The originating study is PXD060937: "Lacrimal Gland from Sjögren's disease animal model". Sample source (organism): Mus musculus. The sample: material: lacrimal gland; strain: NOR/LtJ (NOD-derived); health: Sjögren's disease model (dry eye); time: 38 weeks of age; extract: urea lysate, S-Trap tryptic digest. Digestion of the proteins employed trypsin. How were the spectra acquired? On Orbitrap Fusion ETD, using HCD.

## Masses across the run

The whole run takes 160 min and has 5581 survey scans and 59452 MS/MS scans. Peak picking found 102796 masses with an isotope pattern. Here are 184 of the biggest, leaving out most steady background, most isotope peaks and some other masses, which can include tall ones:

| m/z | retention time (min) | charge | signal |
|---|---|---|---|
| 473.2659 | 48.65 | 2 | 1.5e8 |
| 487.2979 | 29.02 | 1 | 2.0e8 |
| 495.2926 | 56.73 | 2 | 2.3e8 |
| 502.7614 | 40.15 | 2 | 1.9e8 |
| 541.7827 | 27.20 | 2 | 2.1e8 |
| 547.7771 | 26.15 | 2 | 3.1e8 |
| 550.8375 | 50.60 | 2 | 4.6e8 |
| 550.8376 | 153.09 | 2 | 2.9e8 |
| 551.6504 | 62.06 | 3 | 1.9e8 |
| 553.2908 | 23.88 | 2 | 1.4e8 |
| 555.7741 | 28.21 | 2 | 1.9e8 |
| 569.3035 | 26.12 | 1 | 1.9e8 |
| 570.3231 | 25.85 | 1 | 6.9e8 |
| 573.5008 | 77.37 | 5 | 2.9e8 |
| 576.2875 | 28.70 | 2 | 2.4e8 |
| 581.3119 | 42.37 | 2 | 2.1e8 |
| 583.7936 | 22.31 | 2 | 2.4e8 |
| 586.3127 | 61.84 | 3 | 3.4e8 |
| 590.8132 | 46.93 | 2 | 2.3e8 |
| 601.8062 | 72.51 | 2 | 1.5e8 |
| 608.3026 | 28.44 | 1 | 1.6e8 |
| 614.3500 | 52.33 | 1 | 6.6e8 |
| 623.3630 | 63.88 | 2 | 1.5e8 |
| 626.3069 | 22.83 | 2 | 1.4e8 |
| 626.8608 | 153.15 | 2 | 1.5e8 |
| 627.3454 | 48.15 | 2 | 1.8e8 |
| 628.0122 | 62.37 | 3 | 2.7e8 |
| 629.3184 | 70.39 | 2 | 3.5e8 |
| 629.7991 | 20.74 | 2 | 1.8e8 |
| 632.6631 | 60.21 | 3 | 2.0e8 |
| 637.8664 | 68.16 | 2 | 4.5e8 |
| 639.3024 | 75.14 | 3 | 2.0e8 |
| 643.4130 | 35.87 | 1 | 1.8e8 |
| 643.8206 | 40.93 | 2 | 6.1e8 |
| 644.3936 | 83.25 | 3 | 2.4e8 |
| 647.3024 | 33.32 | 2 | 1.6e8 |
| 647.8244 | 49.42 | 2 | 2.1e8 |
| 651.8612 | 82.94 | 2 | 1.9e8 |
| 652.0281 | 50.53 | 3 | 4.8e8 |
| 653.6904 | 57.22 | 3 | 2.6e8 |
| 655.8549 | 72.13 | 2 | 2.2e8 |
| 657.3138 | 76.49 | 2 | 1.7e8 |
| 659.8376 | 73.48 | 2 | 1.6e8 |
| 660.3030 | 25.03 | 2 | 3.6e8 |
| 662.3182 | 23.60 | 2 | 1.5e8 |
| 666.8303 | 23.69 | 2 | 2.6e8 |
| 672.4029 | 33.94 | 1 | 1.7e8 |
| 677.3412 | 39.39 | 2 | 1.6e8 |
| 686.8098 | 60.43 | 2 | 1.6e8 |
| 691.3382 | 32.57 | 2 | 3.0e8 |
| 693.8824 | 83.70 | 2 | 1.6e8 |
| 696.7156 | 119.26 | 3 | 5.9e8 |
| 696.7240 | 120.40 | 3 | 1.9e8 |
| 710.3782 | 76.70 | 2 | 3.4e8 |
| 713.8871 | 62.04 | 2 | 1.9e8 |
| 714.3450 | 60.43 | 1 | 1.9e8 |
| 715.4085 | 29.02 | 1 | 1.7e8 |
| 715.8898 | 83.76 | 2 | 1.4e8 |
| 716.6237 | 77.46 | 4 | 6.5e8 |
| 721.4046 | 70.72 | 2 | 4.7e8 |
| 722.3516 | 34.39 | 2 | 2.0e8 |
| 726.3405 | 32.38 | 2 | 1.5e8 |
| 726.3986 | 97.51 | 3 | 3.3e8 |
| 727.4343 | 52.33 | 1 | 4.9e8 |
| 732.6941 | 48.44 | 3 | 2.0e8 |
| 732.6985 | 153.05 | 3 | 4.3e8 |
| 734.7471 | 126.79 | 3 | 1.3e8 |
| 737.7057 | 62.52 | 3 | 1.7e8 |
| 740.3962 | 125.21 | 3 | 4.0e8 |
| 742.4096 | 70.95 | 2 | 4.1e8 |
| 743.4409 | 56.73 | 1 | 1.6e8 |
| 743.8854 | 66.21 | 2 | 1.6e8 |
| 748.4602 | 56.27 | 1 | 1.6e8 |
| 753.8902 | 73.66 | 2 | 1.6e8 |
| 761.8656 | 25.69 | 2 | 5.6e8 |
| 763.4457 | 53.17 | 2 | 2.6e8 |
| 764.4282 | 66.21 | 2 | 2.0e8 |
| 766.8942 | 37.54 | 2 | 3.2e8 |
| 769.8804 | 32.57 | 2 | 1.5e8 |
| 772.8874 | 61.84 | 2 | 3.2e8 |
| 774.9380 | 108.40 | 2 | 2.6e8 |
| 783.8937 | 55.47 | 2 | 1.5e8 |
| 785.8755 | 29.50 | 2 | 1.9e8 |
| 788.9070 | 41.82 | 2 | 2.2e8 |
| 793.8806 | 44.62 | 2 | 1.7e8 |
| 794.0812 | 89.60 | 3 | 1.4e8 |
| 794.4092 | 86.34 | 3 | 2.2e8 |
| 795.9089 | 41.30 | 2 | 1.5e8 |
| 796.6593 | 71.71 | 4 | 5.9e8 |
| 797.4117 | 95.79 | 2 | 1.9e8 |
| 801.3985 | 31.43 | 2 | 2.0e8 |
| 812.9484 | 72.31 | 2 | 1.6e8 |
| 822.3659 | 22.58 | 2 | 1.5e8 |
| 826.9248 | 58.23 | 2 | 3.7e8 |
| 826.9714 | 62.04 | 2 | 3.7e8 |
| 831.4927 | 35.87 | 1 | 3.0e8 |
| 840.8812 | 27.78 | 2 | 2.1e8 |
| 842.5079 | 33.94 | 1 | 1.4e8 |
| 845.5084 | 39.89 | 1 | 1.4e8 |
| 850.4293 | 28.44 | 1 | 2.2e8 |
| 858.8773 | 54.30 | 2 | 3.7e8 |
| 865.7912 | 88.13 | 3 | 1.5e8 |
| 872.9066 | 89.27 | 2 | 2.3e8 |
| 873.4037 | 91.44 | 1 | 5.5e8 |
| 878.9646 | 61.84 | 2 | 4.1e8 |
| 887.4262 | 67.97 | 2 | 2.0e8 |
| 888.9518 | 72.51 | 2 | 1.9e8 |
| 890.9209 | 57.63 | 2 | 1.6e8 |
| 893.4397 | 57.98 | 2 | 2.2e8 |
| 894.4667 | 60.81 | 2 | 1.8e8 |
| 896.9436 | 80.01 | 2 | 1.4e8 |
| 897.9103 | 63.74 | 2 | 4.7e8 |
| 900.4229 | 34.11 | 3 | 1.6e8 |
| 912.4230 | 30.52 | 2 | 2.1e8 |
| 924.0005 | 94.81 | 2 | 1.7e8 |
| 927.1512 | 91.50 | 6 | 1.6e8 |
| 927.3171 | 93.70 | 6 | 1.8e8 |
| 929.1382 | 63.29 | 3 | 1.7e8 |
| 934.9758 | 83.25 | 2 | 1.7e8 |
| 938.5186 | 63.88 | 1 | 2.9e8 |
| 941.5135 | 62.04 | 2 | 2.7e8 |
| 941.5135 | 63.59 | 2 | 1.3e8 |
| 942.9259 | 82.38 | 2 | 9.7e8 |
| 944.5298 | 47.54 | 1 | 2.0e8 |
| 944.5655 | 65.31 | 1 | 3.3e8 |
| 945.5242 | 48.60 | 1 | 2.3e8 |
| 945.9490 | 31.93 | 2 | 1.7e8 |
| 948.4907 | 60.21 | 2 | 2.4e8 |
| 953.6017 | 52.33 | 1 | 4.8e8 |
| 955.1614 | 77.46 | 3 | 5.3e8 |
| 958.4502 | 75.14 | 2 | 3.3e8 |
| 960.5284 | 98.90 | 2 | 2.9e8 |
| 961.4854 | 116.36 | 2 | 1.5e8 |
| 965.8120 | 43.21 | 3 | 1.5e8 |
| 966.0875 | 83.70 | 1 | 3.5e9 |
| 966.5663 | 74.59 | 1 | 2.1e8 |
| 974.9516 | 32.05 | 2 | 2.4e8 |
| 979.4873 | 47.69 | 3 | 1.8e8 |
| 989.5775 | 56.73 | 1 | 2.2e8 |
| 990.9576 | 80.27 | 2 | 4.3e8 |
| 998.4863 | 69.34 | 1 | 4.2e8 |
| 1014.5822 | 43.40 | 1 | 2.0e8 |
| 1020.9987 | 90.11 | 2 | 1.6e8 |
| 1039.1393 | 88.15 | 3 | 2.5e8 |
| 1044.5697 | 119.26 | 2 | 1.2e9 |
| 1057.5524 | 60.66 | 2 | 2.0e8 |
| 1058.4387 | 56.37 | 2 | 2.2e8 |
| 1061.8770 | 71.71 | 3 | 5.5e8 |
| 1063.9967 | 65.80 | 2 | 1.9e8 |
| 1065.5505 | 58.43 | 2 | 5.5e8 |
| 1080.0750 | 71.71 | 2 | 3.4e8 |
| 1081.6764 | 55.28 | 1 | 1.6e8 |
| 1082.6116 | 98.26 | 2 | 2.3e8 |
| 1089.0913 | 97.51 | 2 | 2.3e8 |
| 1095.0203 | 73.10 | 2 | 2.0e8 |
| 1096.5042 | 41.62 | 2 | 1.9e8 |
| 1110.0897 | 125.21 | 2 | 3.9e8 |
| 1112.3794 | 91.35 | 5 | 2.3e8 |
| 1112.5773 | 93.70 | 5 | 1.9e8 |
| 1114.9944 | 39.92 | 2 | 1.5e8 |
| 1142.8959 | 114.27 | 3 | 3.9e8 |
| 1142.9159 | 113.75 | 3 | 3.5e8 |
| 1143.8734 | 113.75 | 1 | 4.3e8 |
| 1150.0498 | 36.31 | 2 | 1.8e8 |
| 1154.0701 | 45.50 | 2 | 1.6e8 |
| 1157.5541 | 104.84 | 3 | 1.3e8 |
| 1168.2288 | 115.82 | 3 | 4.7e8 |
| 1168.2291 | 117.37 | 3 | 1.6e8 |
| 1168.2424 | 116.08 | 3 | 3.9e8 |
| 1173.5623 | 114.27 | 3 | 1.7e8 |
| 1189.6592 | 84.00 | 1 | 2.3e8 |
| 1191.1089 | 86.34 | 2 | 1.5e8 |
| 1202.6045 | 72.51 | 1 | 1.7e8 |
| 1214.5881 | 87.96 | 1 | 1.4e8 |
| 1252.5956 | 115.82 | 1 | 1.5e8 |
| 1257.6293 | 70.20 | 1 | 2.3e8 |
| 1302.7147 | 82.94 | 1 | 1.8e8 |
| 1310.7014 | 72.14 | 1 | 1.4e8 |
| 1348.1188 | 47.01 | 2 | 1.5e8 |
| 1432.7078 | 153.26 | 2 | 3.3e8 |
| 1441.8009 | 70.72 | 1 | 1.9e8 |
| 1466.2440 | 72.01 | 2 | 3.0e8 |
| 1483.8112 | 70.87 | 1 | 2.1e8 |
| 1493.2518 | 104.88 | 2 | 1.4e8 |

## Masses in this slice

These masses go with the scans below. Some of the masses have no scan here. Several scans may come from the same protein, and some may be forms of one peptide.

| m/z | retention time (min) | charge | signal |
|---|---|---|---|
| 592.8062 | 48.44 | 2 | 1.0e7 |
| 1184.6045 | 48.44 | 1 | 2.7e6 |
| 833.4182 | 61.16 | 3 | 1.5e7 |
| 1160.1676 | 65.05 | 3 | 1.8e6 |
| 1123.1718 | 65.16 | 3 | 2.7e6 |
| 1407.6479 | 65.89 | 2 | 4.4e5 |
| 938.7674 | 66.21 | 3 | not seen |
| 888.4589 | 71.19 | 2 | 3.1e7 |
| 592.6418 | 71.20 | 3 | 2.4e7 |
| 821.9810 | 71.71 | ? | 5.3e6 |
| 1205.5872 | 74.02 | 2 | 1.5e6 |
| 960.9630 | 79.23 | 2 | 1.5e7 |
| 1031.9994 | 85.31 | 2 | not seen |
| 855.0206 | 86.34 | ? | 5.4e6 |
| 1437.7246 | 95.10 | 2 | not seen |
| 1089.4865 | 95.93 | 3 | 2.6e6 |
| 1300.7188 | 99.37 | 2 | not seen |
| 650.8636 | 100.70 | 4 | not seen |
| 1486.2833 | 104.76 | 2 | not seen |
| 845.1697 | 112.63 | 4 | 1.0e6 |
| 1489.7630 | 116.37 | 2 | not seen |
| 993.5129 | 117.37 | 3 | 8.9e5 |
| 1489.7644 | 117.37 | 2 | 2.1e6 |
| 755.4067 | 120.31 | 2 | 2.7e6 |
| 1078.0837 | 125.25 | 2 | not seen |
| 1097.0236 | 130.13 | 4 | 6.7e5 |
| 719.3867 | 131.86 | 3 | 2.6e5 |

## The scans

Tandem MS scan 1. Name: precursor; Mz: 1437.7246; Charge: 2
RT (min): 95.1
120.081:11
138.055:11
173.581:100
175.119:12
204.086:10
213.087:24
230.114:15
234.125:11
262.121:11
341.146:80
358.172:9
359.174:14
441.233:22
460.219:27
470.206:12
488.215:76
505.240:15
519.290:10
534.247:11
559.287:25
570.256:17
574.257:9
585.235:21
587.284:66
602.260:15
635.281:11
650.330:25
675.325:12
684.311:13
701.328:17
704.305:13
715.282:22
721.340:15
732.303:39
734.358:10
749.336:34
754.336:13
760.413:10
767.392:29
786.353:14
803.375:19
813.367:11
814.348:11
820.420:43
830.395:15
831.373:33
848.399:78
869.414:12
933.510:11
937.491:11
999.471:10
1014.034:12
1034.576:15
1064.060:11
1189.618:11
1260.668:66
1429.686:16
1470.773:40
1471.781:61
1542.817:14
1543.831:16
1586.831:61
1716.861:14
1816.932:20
Interpreted peaks:
mz,ion
519.290,y4
650.330,y5
933.510,y8
1034.576,y9
1260.668,y11
1586.831,y14
1816.932,y16
1014.034,y18^2
262.121,b2
359.174,b3
602.260,b5
749.336,b6
848.399,b7
1471.781,y13-H2O
585.235,b5-NH3
732.303,b6-NH3
830.395,b7-H2O
831.373,b7-NH3
234.125,a2
341.146,int PDQ
441.233,int PITE
488.215,int FPDQ
587.284,int PDQFV
120.081,imm F
Proposed sequence: NFPDQFVPITEPTQPETIAVMSWVK
Confidence: 0.99
From: Carboxypeptidase D (Cpd, O89001)

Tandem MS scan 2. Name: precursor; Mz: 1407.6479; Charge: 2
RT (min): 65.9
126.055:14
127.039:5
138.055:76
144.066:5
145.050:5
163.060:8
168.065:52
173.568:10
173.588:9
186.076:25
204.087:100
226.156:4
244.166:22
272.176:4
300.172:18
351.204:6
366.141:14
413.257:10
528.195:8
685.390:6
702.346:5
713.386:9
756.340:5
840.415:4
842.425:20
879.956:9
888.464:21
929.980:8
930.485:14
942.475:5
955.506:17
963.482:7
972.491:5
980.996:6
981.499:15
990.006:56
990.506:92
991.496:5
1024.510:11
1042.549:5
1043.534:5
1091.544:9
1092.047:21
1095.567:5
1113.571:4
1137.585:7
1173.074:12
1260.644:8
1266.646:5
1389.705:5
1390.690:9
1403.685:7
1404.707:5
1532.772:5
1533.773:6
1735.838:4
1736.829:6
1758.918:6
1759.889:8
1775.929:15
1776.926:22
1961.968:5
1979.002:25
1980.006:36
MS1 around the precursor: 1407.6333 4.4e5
Interpreted peaks:
mz,ion
244.166,y2
300.172,b2
413.257,b3
713.386,b5
842.425,b6
955.506,b7
1042.549,b8
1113.571,b9
1260.644,b10
1532.772,b13
226.156,y2-H2O
1095.567,b9-H2O
272.176,a2
685.390,a5
138.055,oxonium HexNAc fragment
144.066,oxonium HexNAc fragment
168.065,oxonium HexNAc-2H2O
186.076,oxonium HexNAc-H2O
204.087,oxonium HexNAc
366.141,oxonium HexHexNAc
528.195,oxonium Hex2HexNAc
888.464,Y0^2
990.006,Y1^2
1091.544,Y2^2
1775.929,Y0
1979.002,Y1
990.506,Y1^2 13C
1092.047,Y2^2 13C
1533.773,b13 13C
1776.926,Y0 13C
1980.006,Y1 13C
Proposed sequence: LWLYHELSAFNGTPK with an N-glycan of about 1038 Da, composition not settled
Confidence: 0.90
From: Secretoglobin family 2B member 24 (Scgb2b24, Q7M747)

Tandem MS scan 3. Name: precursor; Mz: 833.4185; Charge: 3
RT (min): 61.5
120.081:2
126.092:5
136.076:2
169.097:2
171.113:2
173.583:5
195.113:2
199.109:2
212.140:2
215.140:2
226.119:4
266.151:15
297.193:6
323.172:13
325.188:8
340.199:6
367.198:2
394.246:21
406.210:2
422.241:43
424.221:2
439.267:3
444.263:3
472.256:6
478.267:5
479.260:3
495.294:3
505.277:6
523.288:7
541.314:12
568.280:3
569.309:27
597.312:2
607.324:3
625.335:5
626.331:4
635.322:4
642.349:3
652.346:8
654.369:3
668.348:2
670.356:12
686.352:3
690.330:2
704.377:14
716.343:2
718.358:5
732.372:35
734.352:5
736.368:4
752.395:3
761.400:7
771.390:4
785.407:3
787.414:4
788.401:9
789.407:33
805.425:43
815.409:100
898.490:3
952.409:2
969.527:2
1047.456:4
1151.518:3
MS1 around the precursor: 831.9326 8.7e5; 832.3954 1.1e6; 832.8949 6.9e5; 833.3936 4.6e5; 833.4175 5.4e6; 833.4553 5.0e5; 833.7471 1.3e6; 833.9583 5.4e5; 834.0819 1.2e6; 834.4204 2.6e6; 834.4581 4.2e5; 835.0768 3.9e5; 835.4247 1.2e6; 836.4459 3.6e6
Interpreted peaks:
mz,ion
654.369,y5
785.407,y6
898.490,y7
969.527,y8
1047.456,b10
136.076,imm Y
Proposed sequence: MAEYTHSAGVPSLNAALMHTLQR
Confidence: 0.60
From: Golgi SNAP receptor complex member 1 (Gosr1, O88630), if the peptide is right

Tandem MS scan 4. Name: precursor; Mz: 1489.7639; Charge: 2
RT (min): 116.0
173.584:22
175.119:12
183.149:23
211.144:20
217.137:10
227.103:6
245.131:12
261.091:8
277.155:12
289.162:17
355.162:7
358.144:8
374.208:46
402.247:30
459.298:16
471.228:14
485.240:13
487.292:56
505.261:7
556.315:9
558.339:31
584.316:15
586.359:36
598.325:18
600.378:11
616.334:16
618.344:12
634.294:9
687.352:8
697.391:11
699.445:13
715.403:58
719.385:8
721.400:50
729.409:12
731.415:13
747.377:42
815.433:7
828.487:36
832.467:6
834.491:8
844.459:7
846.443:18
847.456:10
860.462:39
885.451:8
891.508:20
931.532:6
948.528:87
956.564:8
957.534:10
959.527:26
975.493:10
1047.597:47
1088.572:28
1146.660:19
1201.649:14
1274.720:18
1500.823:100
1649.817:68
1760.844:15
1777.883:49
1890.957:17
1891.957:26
Interpreted peaks:
mz,ion
175.119,y1
289.162,y2
402.247,y3
558.339,y5
721.400,y6
834.491,y7
891.508,y8
948.528,y9
1047.597,y10
1146.660,y11
1274.720,y12
1500.823,y14
1649.817,y15
1777.883,y16
1890.957,y17
245.131,b2
471.228,b4
584.316,b5
747.377,b6
860.462,b7
959.527,b8
1088.572,b9
1201.649,b10
1760.844,y16-NH3
217.137,a2
556.315,a5
719.385,a6
832.467,a7
931.532,a8
183.149,int PI-CO
211.144,int PI
227.103,int EP
261.091,int ME
277.155,int IY
355.162,int PEQ
358.144,int MEP
374.208,int PIY
487.292,int PIYL
586.359,int PIYLV
715.403,int PIYLVE
1891.957,y17 13C
Proposed sequence: LMEPIYLVEIQC[Methylthio]PEQVVGGIYGVLNR
Confidence: 0.99
From: Elongation factor 2 (Eef2, P58252)

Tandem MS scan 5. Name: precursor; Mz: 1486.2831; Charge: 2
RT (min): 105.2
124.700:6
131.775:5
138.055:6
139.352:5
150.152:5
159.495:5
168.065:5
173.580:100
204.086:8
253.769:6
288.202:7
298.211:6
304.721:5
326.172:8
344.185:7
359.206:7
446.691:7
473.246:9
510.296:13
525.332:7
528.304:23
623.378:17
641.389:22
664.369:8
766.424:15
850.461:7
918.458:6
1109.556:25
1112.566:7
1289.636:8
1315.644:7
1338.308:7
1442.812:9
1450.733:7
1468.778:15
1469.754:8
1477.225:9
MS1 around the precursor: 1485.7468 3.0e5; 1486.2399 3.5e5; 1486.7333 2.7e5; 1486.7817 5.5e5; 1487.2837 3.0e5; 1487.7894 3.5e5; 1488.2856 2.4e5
Interpreted peaks:
mz,ion
664.369,y5
1109.556,y19^2
344.185,b3
528.304,b5
641.389,b6
326.172,b3-H2O
510.296,b5-H2O
623.378,b6-H2O
Proposed sequence: ETLLALLPGLSISAHQNYAEWLQEFK
Confidence: 0.60
From: Ribosome-binding protein 1 (Rrbp1, Q99PL5), if the peptide is right

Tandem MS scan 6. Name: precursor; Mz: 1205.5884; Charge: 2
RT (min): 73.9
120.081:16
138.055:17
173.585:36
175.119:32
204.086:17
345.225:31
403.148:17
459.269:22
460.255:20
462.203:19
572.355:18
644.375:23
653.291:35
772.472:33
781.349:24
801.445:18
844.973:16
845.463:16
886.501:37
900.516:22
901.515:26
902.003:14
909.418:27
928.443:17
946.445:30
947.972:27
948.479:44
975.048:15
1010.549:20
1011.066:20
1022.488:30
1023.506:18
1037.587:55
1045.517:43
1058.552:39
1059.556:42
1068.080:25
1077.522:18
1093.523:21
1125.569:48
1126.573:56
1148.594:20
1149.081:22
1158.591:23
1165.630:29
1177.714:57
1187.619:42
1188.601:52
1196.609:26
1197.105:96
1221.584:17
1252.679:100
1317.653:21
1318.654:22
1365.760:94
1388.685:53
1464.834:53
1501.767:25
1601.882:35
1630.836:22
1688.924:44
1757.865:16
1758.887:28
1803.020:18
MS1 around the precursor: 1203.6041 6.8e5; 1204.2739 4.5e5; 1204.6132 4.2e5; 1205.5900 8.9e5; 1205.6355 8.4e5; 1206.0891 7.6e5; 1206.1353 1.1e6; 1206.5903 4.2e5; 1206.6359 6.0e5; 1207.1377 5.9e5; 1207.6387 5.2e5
Interpreted peaks:
mz,ion
175.119,y1
345.225,y3
460.255,y4
644.375,y6
886.501,y8
1058.552,y10
1317.653,y12
1388.685,y13
1501.767,y14
1757.865,y16
947.972,y17^2
403.148,b4
653.291,b6
781.349,b7
909.418,b8
1022.488,b9
1093.523,b10
1221.584,b11
948.479,y17^2 13C
1059.556,y10 13C
1318.654,y12 13C
Proposed sequence: DGETIHQQLAQMGDLEAIDVAR
Confidence: 0.99
From: ADP-ribosylhydrolase ARH1 (Adprh, P54923)
Probable co-eluting peptide: FENAFLSHVISQHQSLLGNIR (2+), giving y4 459.269, b4 462.203, y5 572.355, y7 772.472, b8 946.445, y9 1037.587, b9 1045.517, b10 1158.591, y11 1252.679, y12 1365.760, y13 1464.834, y14 1601.882, y15 1688.924

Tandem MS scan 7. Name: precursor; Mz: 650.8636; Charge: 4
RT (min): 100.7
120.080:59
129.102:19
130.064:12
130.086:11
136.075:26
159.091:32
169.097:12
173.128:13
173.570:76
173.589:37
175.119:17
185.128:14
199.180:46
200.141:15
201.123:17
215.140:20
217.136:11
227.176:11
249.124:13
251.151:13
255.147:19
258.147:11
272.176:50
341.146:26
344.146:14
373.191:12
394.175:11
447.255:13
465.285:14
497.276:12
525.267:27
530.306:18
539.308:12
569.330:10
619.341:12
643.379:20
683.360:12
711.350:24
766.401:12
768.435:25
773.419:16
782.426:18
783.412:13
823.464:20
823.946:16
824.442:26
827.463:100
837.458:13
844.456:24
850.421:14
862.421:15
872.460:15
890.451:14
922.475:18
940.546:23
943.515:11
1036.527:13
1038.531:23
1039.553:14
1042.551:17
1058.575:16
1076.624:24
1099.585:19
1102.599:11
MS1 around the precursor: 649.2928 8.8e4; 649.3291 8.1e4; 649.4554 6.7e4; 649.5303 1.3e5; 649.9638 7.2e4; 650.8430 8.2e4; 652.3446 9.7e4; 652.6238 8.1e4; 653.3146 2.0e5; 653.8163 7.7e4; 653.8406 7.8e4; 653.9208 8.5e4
Interpreted peaks:
mz,ion
447.255,y4
643.379,y6
827.463,y8
940.546,y9
539.308,y10^2
768.435,y14^2
1102.599,y21^2
711.350,b7
824.442,b8
129.102,y1-H2O
130.086,y1-NH3
258.147,y2-NH3
530.306,y10-H2O^2
823.464,y15-H2O^2
823.946,y15-NH3^2
1058.575,y20-NH3^2
272.176,a2
341.146,int PAGD
373.191,int LQM
465.285,int ITIH
497.276,int PVTAQ
525.267,int PAGDAL
159.091,imm W
Proposed sequence: WLPAGDALLQMITIHLPSPVTAQK
Confidence: 0.90
From: Elongation factor 2 (Eef2, P58252)

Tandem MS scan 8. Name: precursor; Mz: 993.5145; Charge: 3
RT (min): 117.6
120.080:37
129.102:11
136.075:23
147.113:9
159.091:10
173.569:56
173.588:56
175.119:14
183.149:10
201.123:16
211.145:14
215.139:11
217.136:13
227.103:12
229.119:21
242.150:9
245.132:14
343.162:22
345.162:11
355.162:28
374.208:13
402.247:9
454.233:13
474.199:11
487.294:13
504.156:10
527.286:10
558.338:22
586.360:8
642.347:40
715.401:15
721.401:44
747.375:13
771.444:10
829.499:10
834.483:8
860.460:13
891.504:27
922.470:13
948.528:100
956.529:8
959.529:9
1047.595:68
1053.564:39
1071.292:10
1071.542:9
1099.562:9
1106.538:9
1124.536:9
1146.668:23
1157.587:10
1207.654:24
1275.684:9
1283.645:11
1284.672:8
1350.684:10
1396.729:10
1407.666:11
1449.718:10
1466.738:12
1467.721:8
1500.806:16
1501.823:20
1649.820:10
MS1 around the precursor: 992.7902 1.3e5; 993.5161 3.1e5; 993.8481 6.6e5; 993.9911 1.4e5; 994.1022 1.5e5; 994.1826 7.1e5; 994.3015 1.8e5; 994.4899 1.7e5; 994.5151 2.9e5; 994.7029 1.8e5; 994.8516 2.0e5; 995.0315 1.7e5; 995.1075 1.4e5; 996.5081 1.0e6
Same neutral mass as scan 4, at another charge, but 2 min later. Recurring here: scan 4's y6, y7, y8, y9, y10, y11, y14 and y15.
Interpreted peaks:
mz,ion
175.119,y1
402.247,y3
558.338,y5
721.401,y6
834.483,y7
891.504,y8
948.528,y9
1047.595,y10
1146.668,y11
1500.806,y14
1649.820,y15
245.132,b2
747.375,b6
860.460,b7
959.529,b8
217.136,a2
355.162,int PEQ
374.208,int PIY
454.233,int PEQV
487.294,int PIYL
504.156,int QC[Methylthio]PE
586.360,int PIYLV
715.401,int PIYLVE
136.075,imm Y
Proposed sequence: LMEPIYLVEIQC[Methylthio]PEQVVGGIYGVLNR
Confidence: 0.99
From: Elongation factor 2 (Eef2, P58252)

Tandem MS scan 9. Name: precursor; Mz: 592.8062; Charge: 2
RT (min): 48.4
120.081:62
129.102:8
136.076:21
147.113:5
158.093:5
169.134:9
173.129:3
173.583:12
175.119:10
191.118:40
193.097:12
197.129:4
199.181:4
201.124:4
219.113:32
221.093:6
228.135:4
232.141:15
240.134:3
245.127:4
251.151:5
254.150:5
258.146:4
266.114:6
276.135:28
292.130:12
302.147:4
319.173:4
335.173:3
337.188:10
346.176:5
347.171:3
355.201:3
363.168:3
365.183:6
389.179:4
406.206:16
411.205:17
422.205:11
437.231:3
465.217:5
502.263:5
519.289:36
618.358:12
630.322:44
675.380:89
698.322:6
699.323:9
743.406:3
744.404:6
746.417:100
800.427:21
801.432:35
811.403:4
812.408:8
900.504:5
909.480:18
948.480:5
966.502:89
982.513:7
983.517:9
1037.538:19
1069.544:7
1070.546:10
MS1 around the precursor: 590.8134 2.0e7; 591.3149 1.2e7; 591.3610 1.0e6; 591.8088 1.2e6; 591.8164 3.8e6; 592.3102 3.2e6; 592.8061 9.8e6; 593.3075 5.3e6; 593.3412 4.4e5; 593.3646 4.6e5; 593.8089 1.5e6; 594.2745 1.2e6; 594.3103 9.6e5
Interpreted peaks:
mz,ion
175.119,y1
319.173,y3
406.206,y4
519.289,y5
618.358,y6
675.380,y7
746.417,y8
909.480,y9
966.502,y10
1037.538,y11
219.113,b2
276.135,b3
158.093,y1-NH3
245.127,y2-NH3
302.147,y3-NH3
389.179,y4-NH3
502.263,y5-NH3
191.118,a2
173.129,int IS-CO
193.097,int GY-CO
201.124,int IS
221.093,int GY
228.135,int AGV
240.134,int ISG-H2O
258.146,int ISG
292.130,int AGY
363.168,int AGYA
120.081,imm F
136.076,imm Y
Proposed sequence: FAGYAGVISGSR
Confidence: 0.99
From: Secretoglobin family 2B member 24 (Scgb2b24, Q7M747)

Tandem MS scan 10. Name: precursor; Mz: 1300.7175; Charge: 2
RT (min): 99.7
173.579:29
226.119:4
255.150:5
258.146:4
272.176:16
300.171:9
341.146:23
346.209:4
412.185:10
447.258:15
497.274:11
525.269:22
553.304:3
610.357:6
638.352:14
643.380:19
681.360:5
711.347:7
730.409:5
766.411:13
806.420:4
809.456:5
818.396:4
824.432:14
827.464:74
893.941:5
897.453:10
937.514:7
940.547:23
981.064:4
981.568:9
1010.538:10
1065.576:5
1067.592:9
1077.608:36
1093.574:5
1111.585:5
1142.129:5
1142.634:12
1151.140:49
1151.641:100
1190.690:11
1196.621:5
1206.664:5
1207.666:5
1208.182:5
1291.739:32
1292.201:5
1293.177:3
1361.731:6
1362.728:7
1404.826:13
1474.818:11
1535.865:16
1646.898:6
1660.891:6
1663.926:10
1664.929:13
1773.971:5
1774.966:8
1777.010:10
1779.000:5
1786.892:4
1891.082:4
Same neutral mass as scan 7, in a different charge state. Shared peaks include that scan's b7, b8, y4, y6, y8 and y9.
Interpreted peaks:
mz,ion
346.209,y3
447.258,y4
643.380,y6
730.409,y7
827.464,y8
940.547,y9
1077.608,y10
1190.690,y11
1291.739,y12
1404.826,y13
1535.865,y14
1663.926,y15
1777.010,y16
981.064,y18^2
1151.140,y22^2
300.171,b2
711.347,b7
824.432,b8
937.514,b9
1065.576,b10
1196.621,b11
1660.891,b15
1773.971,b16
258.146,y2-NH3
809.456,y8-H2O
1646.898,y15-NH3
1142.129,y22-H2O^2
1142.634,y22-NH3^2
806.420,b8-H2O
272.176,a2
1292.201,p-NH3^2
226.119,int PAG
341.146,int PAGD
412.185,int PAGDA
497.274,int PVTAQ
525.269,int PAGDAL
1151.641,y22^2 13C
1664.929,y15 13C
1774.966,b16 13C
Proposed sequence: WLPAGDALLQMITIHLPSPVTAQK
Confidence: 0.99
From: Elongation factor 2 (Eef2, P58252)

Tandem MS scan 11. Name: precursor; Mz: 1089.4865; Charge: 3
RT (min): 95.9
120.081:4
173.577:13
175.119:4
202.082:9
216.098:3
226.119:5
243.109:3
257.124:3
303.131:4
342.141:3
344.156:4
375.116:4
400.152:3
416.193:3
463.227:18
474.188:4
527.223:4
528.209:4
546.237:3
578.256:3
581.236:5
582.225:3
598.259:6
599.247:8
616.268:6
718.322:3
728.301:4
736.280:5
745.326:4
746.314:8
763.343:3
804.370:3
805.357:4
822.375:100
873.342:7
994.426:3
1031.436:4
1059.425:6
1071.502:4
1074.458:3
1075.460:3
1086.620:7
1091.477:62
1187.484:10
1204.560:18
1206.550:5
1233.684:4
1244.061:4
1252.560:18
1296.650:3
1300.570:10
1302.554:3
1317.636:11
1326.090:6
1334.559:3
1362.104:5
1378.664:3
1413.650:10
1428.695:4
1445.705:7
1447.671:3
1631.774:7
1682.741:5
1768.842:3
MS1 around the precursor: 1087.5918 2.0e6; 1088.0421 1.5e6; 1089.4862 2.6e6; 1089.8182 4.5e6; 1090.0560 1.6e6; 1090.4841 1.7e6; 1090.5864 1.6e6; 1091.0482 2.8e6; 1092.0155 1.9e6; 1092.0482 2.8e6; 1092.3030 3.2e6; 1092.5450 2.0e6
Interpreted peaks:
mz,ion
175.119,y1
463.227,y4
578.256,y5
822.375,y7
994.426,y9
1091.477,y10
546.237,y10^2
1204.560,y11
1317.636,y12
1445.705,y13
1631.774,y14
1768.842,y15
1252.560,y21^2
1326.090,y22^2
202.082,b2
303.131,b3
616.268,b7
763.343,b8
804.370,y7-H2O
805.357,y7-NH3
1074.458,y10-NH3
1244.061,y21-NH3^2
342.141,b4-H2O
400.152,b5-NH3
527.223,b6-H2O
528.209,b6-NH3
598.259,b7-H2O
599.247,b7-NH3
745.326,b8-H2O
746.314,b8-NH3
216.098,int NT
226.119,int PQ
243.109,int GGQ
257.124,int GQA
344.156,int TGGQ
375.116,int PQC[Methylthio]
474.188,int PQC[Methylthio]V
736.280,int PQC[Methylthio]VFD
120.081,imm F
1075.460,y10-NH3 13C
Proposed sequence: SNTGGQAFPQC[Methylthio]VFDHWQILPGDPFDNSSR
Confidence: 0.99
From: Elongation factor 2 (Eef2, P58252)

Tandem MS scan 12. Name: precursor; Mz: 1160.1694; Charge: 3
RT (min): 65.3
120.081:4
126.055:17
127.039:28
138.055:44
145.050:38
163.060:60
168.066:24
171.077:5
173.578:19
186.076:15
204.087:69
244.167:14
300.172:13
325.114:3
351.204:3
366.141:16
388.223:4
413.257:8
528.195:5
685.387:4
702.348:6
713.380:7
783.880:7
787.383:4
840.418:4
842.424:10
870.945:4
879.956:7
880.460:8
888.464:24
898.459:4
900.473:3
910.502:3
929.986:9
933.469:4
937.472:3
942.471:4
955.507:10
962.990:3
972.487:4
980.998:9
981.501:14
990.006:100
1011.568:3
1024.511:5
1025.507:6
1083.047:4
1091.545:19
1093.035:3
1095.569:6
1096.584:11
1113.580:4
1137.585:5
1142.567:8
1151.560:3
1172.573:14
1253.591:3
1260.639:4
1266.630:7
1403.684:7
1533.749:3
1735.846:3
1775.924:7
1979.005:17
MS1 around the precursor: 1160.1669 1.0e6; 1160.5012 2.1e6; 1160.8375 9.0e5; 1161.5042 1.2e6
Interpreted peaks:
mz,ion
244.167,y2
300.172,b2
413.257,b3
713.380,b5
842.424,b6
955.507,b7
1113.580,b9
1260.639,b10
1095.569,b9-H2O
685.387,a5
138.055,oxonium HexNAc fragment
168.066,oxonium HexNAc-2H2O
186.076,oxonium HexNAc-H2O
204.087,oxonium HexNAc
366.141,oxonium HexHexNAc
528.195,oxonium Hex2HexNAc
888.464,Y0^2
990.006,Y1^2
1091.545,Y2^2
1172.573,Y3^2
1253.591,Y4^2
1775.924,Y0
1979.005,Y1
120.081,imm F
Proposed sequence: LWLYHELSAFN[Glycan:HexNAc2Hex8]GTPK
Confidence: 0.90
From: Secretoglobin family 2B member 24 (Scgb2b24, Q7M747)

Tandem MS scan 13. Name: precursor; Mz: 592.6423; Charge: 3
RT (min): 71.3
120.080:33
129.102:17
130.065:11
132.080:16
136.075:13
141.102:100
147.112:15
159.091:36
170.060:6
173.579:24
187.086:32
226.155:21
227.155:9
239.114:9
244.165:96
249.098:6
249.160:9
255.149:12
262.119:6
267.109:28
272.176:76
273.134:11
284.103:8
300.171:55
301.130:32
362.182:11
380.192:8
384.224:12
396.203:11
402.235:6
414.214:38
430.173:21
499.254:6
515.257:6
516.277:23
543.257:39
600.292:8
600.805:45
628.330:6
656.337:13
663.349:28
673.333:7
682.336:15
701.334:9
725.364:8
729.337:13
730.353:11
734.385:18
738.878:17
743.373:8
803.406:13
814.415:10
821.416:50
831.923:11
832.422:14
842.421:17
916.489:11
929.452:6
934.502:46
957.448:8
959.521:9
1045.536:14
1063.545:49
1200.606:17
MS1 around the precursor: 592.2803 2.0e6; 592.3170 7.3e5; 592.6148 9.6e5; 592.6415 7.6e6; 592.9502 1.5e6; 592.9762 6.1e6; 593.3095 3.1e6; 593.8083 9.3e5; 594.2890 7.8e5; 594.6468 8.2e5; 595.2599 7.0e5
Interpreted peaks:
mz,ion
147.112,y1
244.165,y2
402.235,y4
516.277,y5
663.349,y6
734.385,y7
821.416,y8
934.502,y9
1063.545,y10
1200.606,y11
600.805,y11^2
682.336,y12^2
738.878,y13^2
831.923,y14^2
300.171,b2
842.421,b6
129.102,y1-H2O
226.155,y2-H2O
384.224,y4-H2O
499.254,y5-NH3
803.406,y8-H2O
916.489,y9-H2O
1045.536,y10-H2O
673.333,y12-H2O^2
272.176,a2
239.114,int HE-CO
249.098,int HE-H2O
262.119,int FN
267.109,int HE
273.134,int YH-CO
301.130,int YH
362.182,int HEL-H2O
380.192,int HEL
414.214,int LYH
430.173,int YHE
543.257,int LYHE
600.292,int WLYH
120.080,imm F
136.075,imm Y
159.091,imm W
832.422,y14^2 13C
Proposed sequence: LWLYHELSAFNGTPK
Confidence: 0.99
From: Secretoglobin family 2B member 24 (Scgb2b24, Q7M747)

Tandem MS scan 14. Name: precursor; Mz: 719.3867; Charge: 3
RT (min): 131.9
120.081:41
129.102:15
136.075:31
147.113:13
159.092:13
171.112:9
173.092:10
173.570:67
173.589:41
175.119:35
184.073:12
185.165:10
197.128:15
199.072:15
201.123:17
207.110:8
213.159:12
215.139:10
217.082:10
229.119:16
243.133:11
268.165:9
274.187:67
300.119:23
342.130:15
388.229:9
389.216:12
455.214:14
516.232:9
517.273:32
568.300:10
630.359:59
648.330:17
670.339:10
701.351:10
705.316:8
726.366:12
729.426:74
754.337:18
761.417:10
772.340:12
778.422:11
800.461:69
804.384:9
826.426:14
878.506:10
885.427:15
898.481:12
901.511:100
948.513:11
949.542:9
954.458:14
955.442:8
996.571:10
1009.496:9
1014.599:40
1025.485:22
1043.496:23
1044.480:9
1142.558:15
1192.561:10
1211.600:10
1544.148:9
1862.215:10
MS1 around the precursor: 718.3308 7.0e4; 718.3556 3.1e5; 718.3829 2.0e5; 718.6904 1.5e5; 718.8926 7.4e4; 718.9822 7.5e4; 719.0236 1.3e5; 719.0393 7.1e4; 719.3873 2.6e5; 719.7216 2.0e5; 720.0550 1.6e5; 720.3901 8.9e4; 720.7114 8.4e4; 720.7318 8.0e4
Interpreted peaks:
mz,ion
175.119,y1
274.187,y2
389.216,y3
517.273,y4
630.359,y5
729.426,y6
800.461,y7
901.511,y8
1014.599,y9
217.082,b2
772.340,b7
885.427,b8
1043.496,b10
1142.558,b11
996.571,y9-H2O
199.072,b2-H2O
300.119,b3-H2O
754.337,b7-H2O
1025.485,b10-H2O
171.112,int AV
173.092,int TA
185.165,int VL-CO
197.128,int LT-H2O
201.123,int LS
213.159,int VL
215.139,int LT
243.133,int EL
342.130,int PDE
455.214,int PDEL
568.300,int PDELL
Proposed sequence: N[Deamidated]TTPDELLSAVLTAVLQDVR
Confidence: 0.98
From: 3-ketoacyl-CoA thiolase A, peroxisomal (Acaa1a, Q921H8)

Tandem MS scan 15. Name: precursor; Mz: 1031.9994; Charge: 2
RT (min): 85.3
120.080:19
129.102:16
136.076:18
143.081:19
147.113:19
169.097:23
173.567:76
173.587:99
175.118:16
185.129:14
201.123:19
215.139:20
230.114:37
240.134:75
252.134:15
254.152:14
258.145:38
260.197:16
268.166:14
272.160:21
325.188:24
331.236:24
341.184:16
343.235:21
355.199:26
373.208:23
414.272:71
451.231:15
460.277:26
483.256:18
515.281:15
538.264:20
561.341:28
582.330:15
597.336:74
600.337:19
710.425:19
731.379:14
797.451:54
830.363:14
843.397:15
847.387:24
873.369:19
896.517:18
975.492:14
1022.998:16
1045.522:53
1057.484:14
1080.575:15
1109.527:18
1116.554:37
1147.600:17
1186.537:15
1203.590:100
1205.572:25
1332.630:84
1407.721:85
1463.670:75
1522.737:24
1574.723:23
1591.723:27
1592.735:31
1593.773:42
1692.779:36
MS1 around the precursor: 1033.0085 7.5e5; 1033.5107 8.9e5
Interpreted peaks:
mz,ion
147.113,y1
260.197,y2
331.236,y3
460.277,y4
597.336,y5
710.425,y6
797.451,y7
896.517,y8
1045.522,y9
1116.554,y10
1203.590,y11
1332.630,y12
1463.670,y13
1591.723,y14
1692.779,y15
258.145,b3
600.337,b6
731.379,b7
129.102,y1-H2O
169.097,b2-H2O
240.134,b3-H2O
582.330,b6-H2O
843.397,b8-NH3
1022.998,p-H2O^2
185.129,int AL
201.123,int SI
215.139,int LT
230.114,int TQ
254.152,int SAL-H2O
272.160,int SAL
373.208,int SALT
451.231,int IHEA
1592.735,y14 13C
Proposed sequence: VSALTQMESAC[Methylthio]VSIHEALK
Confidence: 0.99
From: Transmembrane emp24 domain-containing protein 7 (Tmed7, D3YZZ5)

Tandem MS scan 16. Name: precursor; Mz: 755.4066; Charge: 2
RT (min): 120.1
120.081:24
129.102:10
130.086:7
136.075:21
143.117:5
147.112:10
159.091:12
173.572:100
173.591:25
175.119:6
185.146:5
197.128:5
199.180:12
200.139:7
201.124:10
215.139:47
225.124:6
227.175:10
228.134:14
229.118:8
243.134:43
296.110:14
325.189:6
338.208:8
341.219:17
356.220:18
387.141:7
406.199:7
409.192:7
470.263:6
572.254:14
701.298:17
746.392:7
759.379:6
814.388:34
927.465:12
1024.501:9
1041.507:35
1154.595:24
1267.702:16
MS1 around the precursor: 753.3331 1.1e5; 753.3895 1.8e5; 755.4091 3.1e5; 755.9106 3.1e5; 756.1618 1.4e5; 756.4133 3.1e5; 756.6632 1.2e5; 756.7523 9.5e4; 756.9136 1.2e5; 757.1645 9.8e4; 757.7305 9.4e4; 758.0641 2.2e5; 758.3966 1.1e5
Interpreted peaks:
mz,ion
147.112,y1
296.110,y2
409.192,y3
572.254,y4
701.298,y5
814.388,y6
927.465,y7
1041.507,y8
1154.595,y9
243.134,b2
356.220,b3
129.102,y1-H2O
130.086,y1-NH3
225.124,b2-H2O
338.208,b3-H2O
215.139,a2
746.392,p-H2O^2
199.180,int LL-CO
200.139,int LN-CO
227.175,int LL
228.134,int LN
341.219,int LLN
406.199,int IEY
470.263,int NLIE
136.075,imm Y
Proposed sequence: ELLLNLIEYLC[Methylthio]K
Confidence: 0.99
From: Carboxypeptidase D (Cpd, O89001)

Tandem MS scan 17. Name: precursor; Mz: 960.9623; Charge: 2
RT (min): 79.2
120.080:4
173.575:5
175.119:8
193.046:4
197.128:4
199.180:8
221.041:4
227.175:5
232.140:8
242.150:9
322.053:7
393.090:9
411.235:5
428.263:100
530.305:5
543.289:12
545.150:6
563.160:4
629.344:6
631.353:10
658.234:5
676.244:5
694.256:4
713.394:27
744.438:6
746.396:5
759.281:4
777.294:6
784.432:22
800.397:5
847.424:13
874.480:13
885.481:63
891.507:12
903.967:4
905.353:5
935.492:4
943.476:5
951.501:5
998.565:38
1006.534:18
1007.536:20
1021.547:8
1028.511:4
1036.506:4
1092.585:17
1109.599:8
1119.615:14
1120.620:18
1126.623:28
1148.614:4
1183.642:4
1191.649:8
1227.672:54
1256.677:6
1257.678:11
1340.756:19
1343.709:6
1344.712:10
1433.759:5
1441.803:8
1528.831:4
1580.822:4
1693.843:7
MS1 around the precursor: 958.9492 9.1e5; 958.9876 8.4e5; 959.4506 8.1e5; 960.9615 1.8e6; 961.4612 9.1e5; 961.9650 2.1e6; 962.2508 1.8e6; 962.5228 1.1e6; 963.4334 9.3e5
Interpreted peaks:
mz,ion
175.119,y1
232.140,y2
428.263,y4
543.289,y5
713.394,y7
784.432,y8
885.481,y9
998.565,y10
1126.623,y11
1227.672,y12
1340.756,y13
1441.803,y14
1528.831,y15
221.041,b2
393.090,b4
694.256,b7
411.235,y4-NH3
1109.599,y11-NH3
563.160,b6-H2O
676.244,b7-H2O
777.294,b8-H2O
905.353,b9-H2O
193.046,a2
197.128,int PV
242.150,int QI
322.053,int C[Methylthio]GD
Proposed sequence: AC[Methylthio]GDSTLTQITAGLDPVGR
Confidence: 0.99
From: Guanine nucleotide-binding protein G(I)/G(S)/G(T) subunit beta-2 (Gnb2, P62880)
Probable co-eluting peptide: IISDFSHLDFITGLNAR (2+), giving b2 227.175, y5 530.305, y6 631.353, y7 744.438, b7 800.397, y8 891.507, y9 1006.534, b9 1028.511, y10 1119.615, y11 1256.677, y12 1343.709

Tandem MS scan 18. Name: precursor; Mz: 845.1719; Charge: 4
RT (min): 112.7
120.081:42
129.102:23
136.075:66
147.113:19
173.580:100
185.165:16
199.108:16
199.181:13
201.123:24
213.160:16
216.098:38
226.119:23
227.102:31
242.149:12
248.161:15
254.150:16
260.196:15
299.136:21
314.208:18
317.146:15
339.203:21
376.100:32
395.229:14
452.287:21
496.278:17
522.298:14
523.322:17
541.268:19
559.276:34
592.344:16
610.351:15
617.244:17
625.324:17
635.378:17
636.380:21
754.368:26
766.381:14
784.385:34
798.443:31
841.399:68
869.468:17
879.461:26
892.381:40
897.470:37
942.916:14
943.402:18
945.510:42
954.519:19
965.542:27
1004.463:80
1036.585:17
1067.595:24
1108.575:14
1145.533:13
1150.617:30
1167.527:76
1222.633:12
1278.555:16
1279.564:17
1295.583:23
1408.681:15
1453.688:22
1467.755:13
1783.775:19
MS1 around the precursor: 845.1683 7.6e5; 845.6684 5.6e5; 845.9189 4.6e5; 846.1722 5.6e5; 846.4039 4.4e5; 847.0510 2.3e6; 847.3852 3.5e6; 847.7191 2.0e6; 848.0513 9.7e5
Interpreted peaks:
mz,ion
147.113,y1
248.161,y2
395.229,y3
496.278,y4
625.324,y5
754.368,y6
841.399,y7
1004.463,y8
1167.527,y9
1295.583,y10
1408.681,y11
1783.775,y14
892.381,y14^2
942.916,y15^2
216.098,b2
317.146,b3
559.276,b5
784.385,b7
897.470,b8
129.102,y1-H2O
1278.555,y10-NH3
299.136,b3-H2O
541.268,b5-H2O
766.381,b7-H2O
879.461,b8-H2O
1150.617,b11-H2O
185.165,int LV-CO
199.108,int TP
201.123,int SI
213.160,int LV
226.119,int PQ
227.102,int EP
242.149,int QI
314.208,int SIL
339.203,int PQI
376.100,int PEC[Methylthio]
452.287,int PQIL
617.244,int PEC[Methylthio]LQ
120.081,imm F
136.075,imm Y
1279.564,y10-NH3 13C
Proposed sequence: SQTLEPQILASILVTPEC[Methylthio]LQYYSEETFTK
Confidence: 0.99
From: Secretoglobin family 2B member 24 (Scgb2b24, Q7M747)

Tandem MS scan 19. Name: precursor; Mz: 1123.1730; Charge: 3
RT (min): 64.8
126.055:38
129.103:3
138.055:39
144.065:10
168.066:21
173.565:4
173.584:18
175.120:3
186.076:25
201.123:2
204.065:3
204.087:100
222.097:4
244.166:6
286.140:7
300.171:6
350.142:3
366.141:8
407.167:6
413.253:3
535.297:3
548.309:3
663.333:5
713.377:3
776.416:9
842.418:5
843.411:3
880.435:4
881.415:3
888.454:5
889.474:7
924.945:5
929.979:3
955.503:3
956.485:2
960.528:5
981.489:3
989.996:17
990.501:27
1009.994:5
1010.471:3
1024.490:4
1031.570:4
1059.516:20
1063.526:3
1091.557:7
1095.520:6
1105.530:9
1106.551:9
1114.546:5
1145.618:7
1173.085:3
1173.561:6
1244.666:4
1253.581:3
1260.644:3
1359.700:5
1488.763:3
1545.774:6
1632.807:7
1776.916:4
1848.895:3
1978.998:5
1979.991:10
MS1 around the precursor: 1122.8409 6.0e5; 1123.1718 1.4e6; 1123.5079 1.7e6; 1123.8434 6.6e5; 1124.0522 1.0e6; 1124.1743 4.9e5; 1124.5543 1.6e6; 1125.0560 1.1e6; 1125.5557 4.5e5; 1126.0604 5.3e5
Interpreted peaks:
mz,ion
244.166,y2
300.171,b2
413.253,b3
713.377,b5
842.418,b6
955.503,b7
1260.644,b10
129.103,y1-H2O
138.055,oxonium HexNAc fragment
144.065,oxonium HexNAc fragment
168.066,oxonium HexNAc-2H2O
186.076,oxonium HexNAc-H2O
204.087,oxonium HexNAc
366.141,oxonium HexHexNAc
888.454,Y0^2
989.996,Y1^2
1253.581,Y4^2
1978.998,Y1
201.123,int LS
990.501,Y1^2 13C
1979.991,Y1 13C
Proposed sequence: LWLYHELSAFNGTPK plus an N-glycan near 1591 Da; its composition is open, taking the precursor as the M+1 isotope peak
Confidence: 0.90
From: Secretoglobin family 2B member 24 (Scgb2b24, Q7M747)

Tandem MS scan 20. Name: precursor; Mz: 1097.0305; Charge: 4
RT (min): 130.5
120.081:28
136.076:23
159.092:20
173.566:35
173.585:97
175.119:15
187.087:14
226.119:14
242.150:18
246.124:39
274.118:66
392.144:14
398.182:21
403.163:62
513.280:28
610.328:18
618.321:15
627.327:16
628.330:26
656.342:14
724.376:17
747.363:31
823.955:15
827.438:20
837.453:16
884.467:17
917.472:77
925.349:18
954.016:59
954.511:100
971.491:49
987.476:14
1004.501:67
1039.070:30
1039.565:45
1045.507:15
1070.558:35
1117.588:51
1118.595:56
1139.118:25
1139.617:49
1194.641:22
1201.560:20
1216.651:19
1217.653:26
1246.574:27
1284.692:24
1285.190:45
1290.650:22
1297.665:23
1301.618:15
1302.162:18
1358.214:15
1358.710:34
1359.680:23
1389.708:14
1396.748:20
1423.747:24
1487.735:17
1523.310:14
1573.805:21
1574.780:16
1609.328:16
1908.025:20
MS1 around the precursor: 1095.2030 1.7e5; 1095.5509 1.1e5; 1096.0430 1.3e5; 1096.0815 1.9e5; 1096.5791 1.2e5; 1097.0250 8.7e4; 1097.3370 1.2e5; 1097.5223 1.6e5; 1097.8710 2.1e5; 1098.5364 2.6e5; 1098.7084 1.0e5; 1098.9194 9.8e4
Interpreted peaks:
mz,ion
513.280,y5
627.327,y6
827.438,y8
884.467,y9
971.491,y10
1070.558,y11
1297.665,y13
1396.748,y14
823.955,y16^2
954.016,y18^2
1039.070,y20^2
1139.118,y22^2
1284.692,y24^2
1358.214,y25^2
274.118,b2
403.163,b3
925.349,b7
1194.641,y23-NH3^2
246.124,a2
392.144,int FDE
398.182,int PYH
724.376,int PYHIVN
120.081,imm F
136.076,imm Y
159.092,imm W
954.511,y18^2 13C
1039.565,y20^2 13C
1139.617,y22^2 13C
1285.190,y24^2 13C
1358.710,y25^2 13C
Proposed sequence: SWEMFDEMIATAEEFYQSLGIPYHIVNIVSGSLNHAASK
Confidence: 0.90
From: Serine--tRNA ligase, cytoplasmic (Sars1, P26638)

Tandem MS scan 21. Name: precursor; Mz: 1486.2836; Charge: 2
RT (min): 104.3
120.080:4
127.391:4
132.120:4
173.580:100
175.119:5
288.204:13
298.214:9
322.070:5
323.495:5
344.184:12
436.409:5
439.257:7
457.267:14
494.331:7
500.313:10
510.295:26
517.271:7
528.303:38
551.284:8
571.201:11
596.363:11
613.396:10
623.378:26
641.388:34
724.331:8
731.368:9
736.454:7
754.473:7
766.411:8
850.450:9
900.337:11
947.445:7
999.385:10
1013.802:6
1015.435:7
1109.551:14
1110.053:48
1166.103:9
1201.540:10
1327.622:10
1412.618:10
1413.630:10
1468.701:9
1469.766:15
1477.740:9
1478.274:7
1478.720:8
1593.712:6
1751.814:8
Interpreted peaks:
mz,ion
551.284,y4
850.450,y6
1327.622,y10
1109.551,y19^2
1166.103,y20^2
344.184,b3
457.267,b4
528.303,b5
641.388,b6
754.473,b7
439.257,b4-H2O
510.295,b5-H2O
623.378,b6-H2O
736.454,b7-H2O
500.313,a5
613.396,a6
298.214,int LLA
120.080,imm F
Proposed sequence: ETLLALLPGLSISAHQNYAEWLQEFK
Confidence: 0.90
From: Ribosome-binding protein 1 (Rrbp1, Q99PL5)

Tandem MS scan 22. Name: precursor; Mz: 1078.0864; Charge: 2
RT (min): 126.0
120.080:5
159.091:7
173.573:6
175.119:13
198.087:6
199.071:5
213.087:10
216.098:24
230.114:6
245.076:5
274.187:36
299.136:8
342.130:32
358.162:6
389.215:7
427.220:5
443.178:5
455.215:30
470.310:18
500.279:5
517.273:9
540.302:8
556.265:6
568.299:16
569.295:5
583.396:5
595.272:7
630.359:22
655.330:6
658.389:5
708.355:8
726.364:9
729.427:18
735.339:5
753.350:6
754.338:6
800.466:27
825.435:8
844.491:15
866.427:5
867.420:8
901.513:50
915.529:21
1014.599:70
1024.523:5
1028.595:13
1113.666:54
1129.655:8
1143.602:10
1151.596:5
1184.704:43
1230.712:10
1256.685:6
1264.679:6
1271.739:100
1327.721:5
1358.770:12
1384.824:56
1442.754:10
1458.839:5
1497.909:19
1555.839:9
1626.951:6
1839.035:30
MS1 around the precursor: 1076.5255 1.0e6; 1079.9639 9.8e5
Relative to scan 14, the neutral mass is about 0.98 Da lighter. Recurring here: that scan's y2, y3, y4, y5, y6, y7, y8 and y9. Shifted by that mass: that scan's b2 to 216.098.
Interpreted peaks:
mz,ion
175.119,y1
274.187,y2
389.215,y3
517.273,y4
630.359,y5
729.427,y6
800.466,y7
901.513,y8
1014.599,y9
1113.666,y10
1184.704,y11
1271.739,y12
1384.824,y13
1497.909,y14
1626.951,y15
1839.035,y17
216.098,b2
198.087,b2-H2O
199.071,b2-NH3
299.136,b3-H2O
753.350,b7-H2O
754.338,b7-NH3
866.427,b8-H2O
867.420,b8-NH3
213.087,int PD
245.076,int DE
342.130,int PDE
358.162,int DEL
443.178,int TPDE
455.215,int PDEL
568.299,int PDELL
655.330,int PDELLS
Proposed sequence: NTTPDELLSAVLTAVLQDVR
Confidence: 0.99
From: 3-ketoacyl-CoA thiolase A, peroxisomal (Acaa1a, Q921H8)

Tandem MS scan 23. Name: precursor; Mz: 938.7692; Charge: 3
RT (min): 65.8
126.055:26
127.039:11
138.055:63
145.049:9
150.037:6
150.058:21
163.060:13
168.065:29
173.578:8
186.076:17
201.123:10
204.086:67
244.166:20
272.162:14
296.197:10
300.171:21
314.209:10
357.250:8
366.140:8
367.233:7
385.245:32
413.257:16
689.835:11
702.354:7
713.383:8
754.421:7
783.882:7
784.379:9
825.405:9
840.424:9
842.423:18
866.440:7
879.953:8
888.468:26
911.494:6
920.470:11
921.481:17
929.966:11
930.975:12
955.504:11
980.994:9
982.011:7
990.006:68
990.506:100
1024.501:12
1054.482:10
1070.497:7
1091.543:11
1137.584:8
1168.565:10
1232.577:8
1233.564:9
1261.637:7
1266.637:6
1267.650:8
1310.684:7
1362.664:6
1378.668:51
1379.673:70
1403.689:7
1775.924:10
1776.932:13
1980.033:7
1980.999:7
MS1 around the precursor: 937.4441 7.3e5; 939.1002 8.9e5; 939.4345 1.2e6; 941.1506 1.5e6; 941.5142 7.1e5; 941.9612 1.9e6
Interpreted peaks:
mz,ion
244.166,y2
300.171,b2
413.257,b3
713.383,b5
842.423,b6
955.504,b7
138.055,oxonium HexNAc fragment
168.065,oxonium HexNAc-2H2O
186.076,oxonium HexNAc-H2O
204.086,oxonium HexNAc
366.140,oxonium HexHexNAc
888.468,Y0^2
990.006,Y1^2
1091.543,Y2^2
1775.924,Y0
272.162,int LSA
990.506,Y1^2 13C
1776.932,Y0 13C
Proposed sequence: LWLYHELSAFNGTPK carrying about 1038 Da of N-glycan of unsettled composition
Confidence: 0.90
From: Secretoglobin family 2B member 24 (Scgb2b24, Q7M747)

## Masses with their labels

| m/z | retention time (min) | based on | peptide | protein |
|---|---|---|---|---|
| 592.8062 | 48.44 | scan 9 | FAGYAGVISGSR | Scgb2b24 |
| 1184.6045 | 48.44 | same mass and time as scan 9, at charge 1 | FAGYAGVISGSR | Scgb2b24 |
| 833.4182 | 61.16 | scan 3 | MAEYTHSAGVPSLNAALMHTLQR (uncertain) | Gosr1, if the peptide is right |
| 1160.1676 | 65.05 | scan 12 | LWLYHELSAFN[Glycan:HexNAc2Hex8]GTPK | Scgb2b24 |
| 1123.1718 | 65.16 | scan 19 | LWLYHELSAFNGTPK, glycosylated (about 1591 Da of glycan, composition uncertain), taking the precursor as the M+1 isotope peak | Scgb2b24 |
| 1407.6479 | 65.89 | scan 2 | LWLYHELSAFNGTPK, glycosylated (about 1038 Da of glycan, composition uncertain) | Scgb2b24 |
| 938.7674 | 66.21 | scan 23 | LWLYHELSAFNGTPK with an N-glycan of about 1038 Da, composition not settled | Scgb2b24 |
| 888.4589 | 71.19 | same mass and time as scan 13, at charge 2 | LWLYHELSAFNGTPK | Scgb2b24 |
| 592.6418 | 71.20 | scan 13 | LWLYHELSAFNGTPK | Scgb2b24 |
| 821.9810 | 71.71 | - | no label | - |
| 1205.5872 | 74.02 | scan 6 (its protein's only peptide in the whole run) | DGETIHQQLAQMGDLEAIDVAR | Adprh (rests on one peptide) |
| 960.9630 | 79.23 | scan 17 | AC[Methylthio]GDSTLTQITAGLDPVGR | Gnb2 |
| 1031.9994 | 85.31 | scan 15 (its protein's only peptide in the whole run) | VSALTQMESAC[Methylthio]VSIHEALK | Tmed7 (rests on one peptide) |
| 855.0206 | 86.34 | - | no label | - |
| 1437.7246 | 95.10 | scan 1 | NFPDQFVPITEPTQPETIAVMSWVK | Cpd |
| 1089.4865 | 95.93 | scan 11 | SNTGGQAFPQC[Methylthio]VFDHWQILPGDPFDNSSR | Eef2 |
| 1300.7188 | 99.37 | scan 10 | WLPAGDALLQMITIHLPSPVTAQK | Eef2 |
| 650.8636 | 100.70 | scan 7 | WLPAGDALLQMITIHLPSPVTAQK | Eef2 |
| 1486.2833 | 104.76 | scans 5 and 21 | ETLLALLPGLSISAHQNYAEWLQEFK | Rrbp1 |
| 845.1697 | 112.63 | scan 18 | SQTLEPQILASILVTPEC[Methylthio]LQYYSEETFTK | Scgb2b24 |
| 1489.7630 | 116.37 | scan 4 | LMEPIYLVEIQC[Methylthio]PEQVVGGIYGVLNR | Eef2 |
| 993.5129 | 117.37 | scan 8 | LMEPIYLVEIQC[Methylthio]PEQVVGGIYGVLNR | Eef2 |
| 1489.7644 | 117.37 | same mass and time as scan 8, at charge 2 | LMEPIYLVEIQC[Methylthio]PEQVVGGIYGVLNR | Eef2 |
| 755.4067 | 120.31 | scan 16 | ELLLNLIEYLC[Methylthio]K | Cpd |
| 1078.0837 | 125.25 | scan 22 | NTTPDELLSAVLTAVLQDVR | Acaa1a |
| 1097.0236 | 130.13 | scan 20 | SWEMFDEMIATAEEFYQSLGIPYHIVNIVSGSLNHAASK | Sars1 |
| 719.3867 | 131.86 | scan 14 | N[Deamidated]TTPDELLSAVLTAVLQDVR | Acaa1a |

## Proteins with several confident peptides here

- Scans 1 and 16: 2 peptides of Carboxypeptidase D (Cpd, O89001). These scans cover residues 571-582 and 635-659 of its 1377 residues.
- Scans 2, 9, 12, 13, 18, 19 and 23: 3 peptides of Secretoglobin family 2B member 24 (Scgb2b24, Q7M747). These scans cover residues 28-54 and 73-101 of its 112 residues.
- Scans 4, 7, 8, 10 and 11: 3 peptides of Elongation factor 2 (Eef2, P58252). These scans cover residues 343-366, 740-765 and 802-830 of its 858 residues.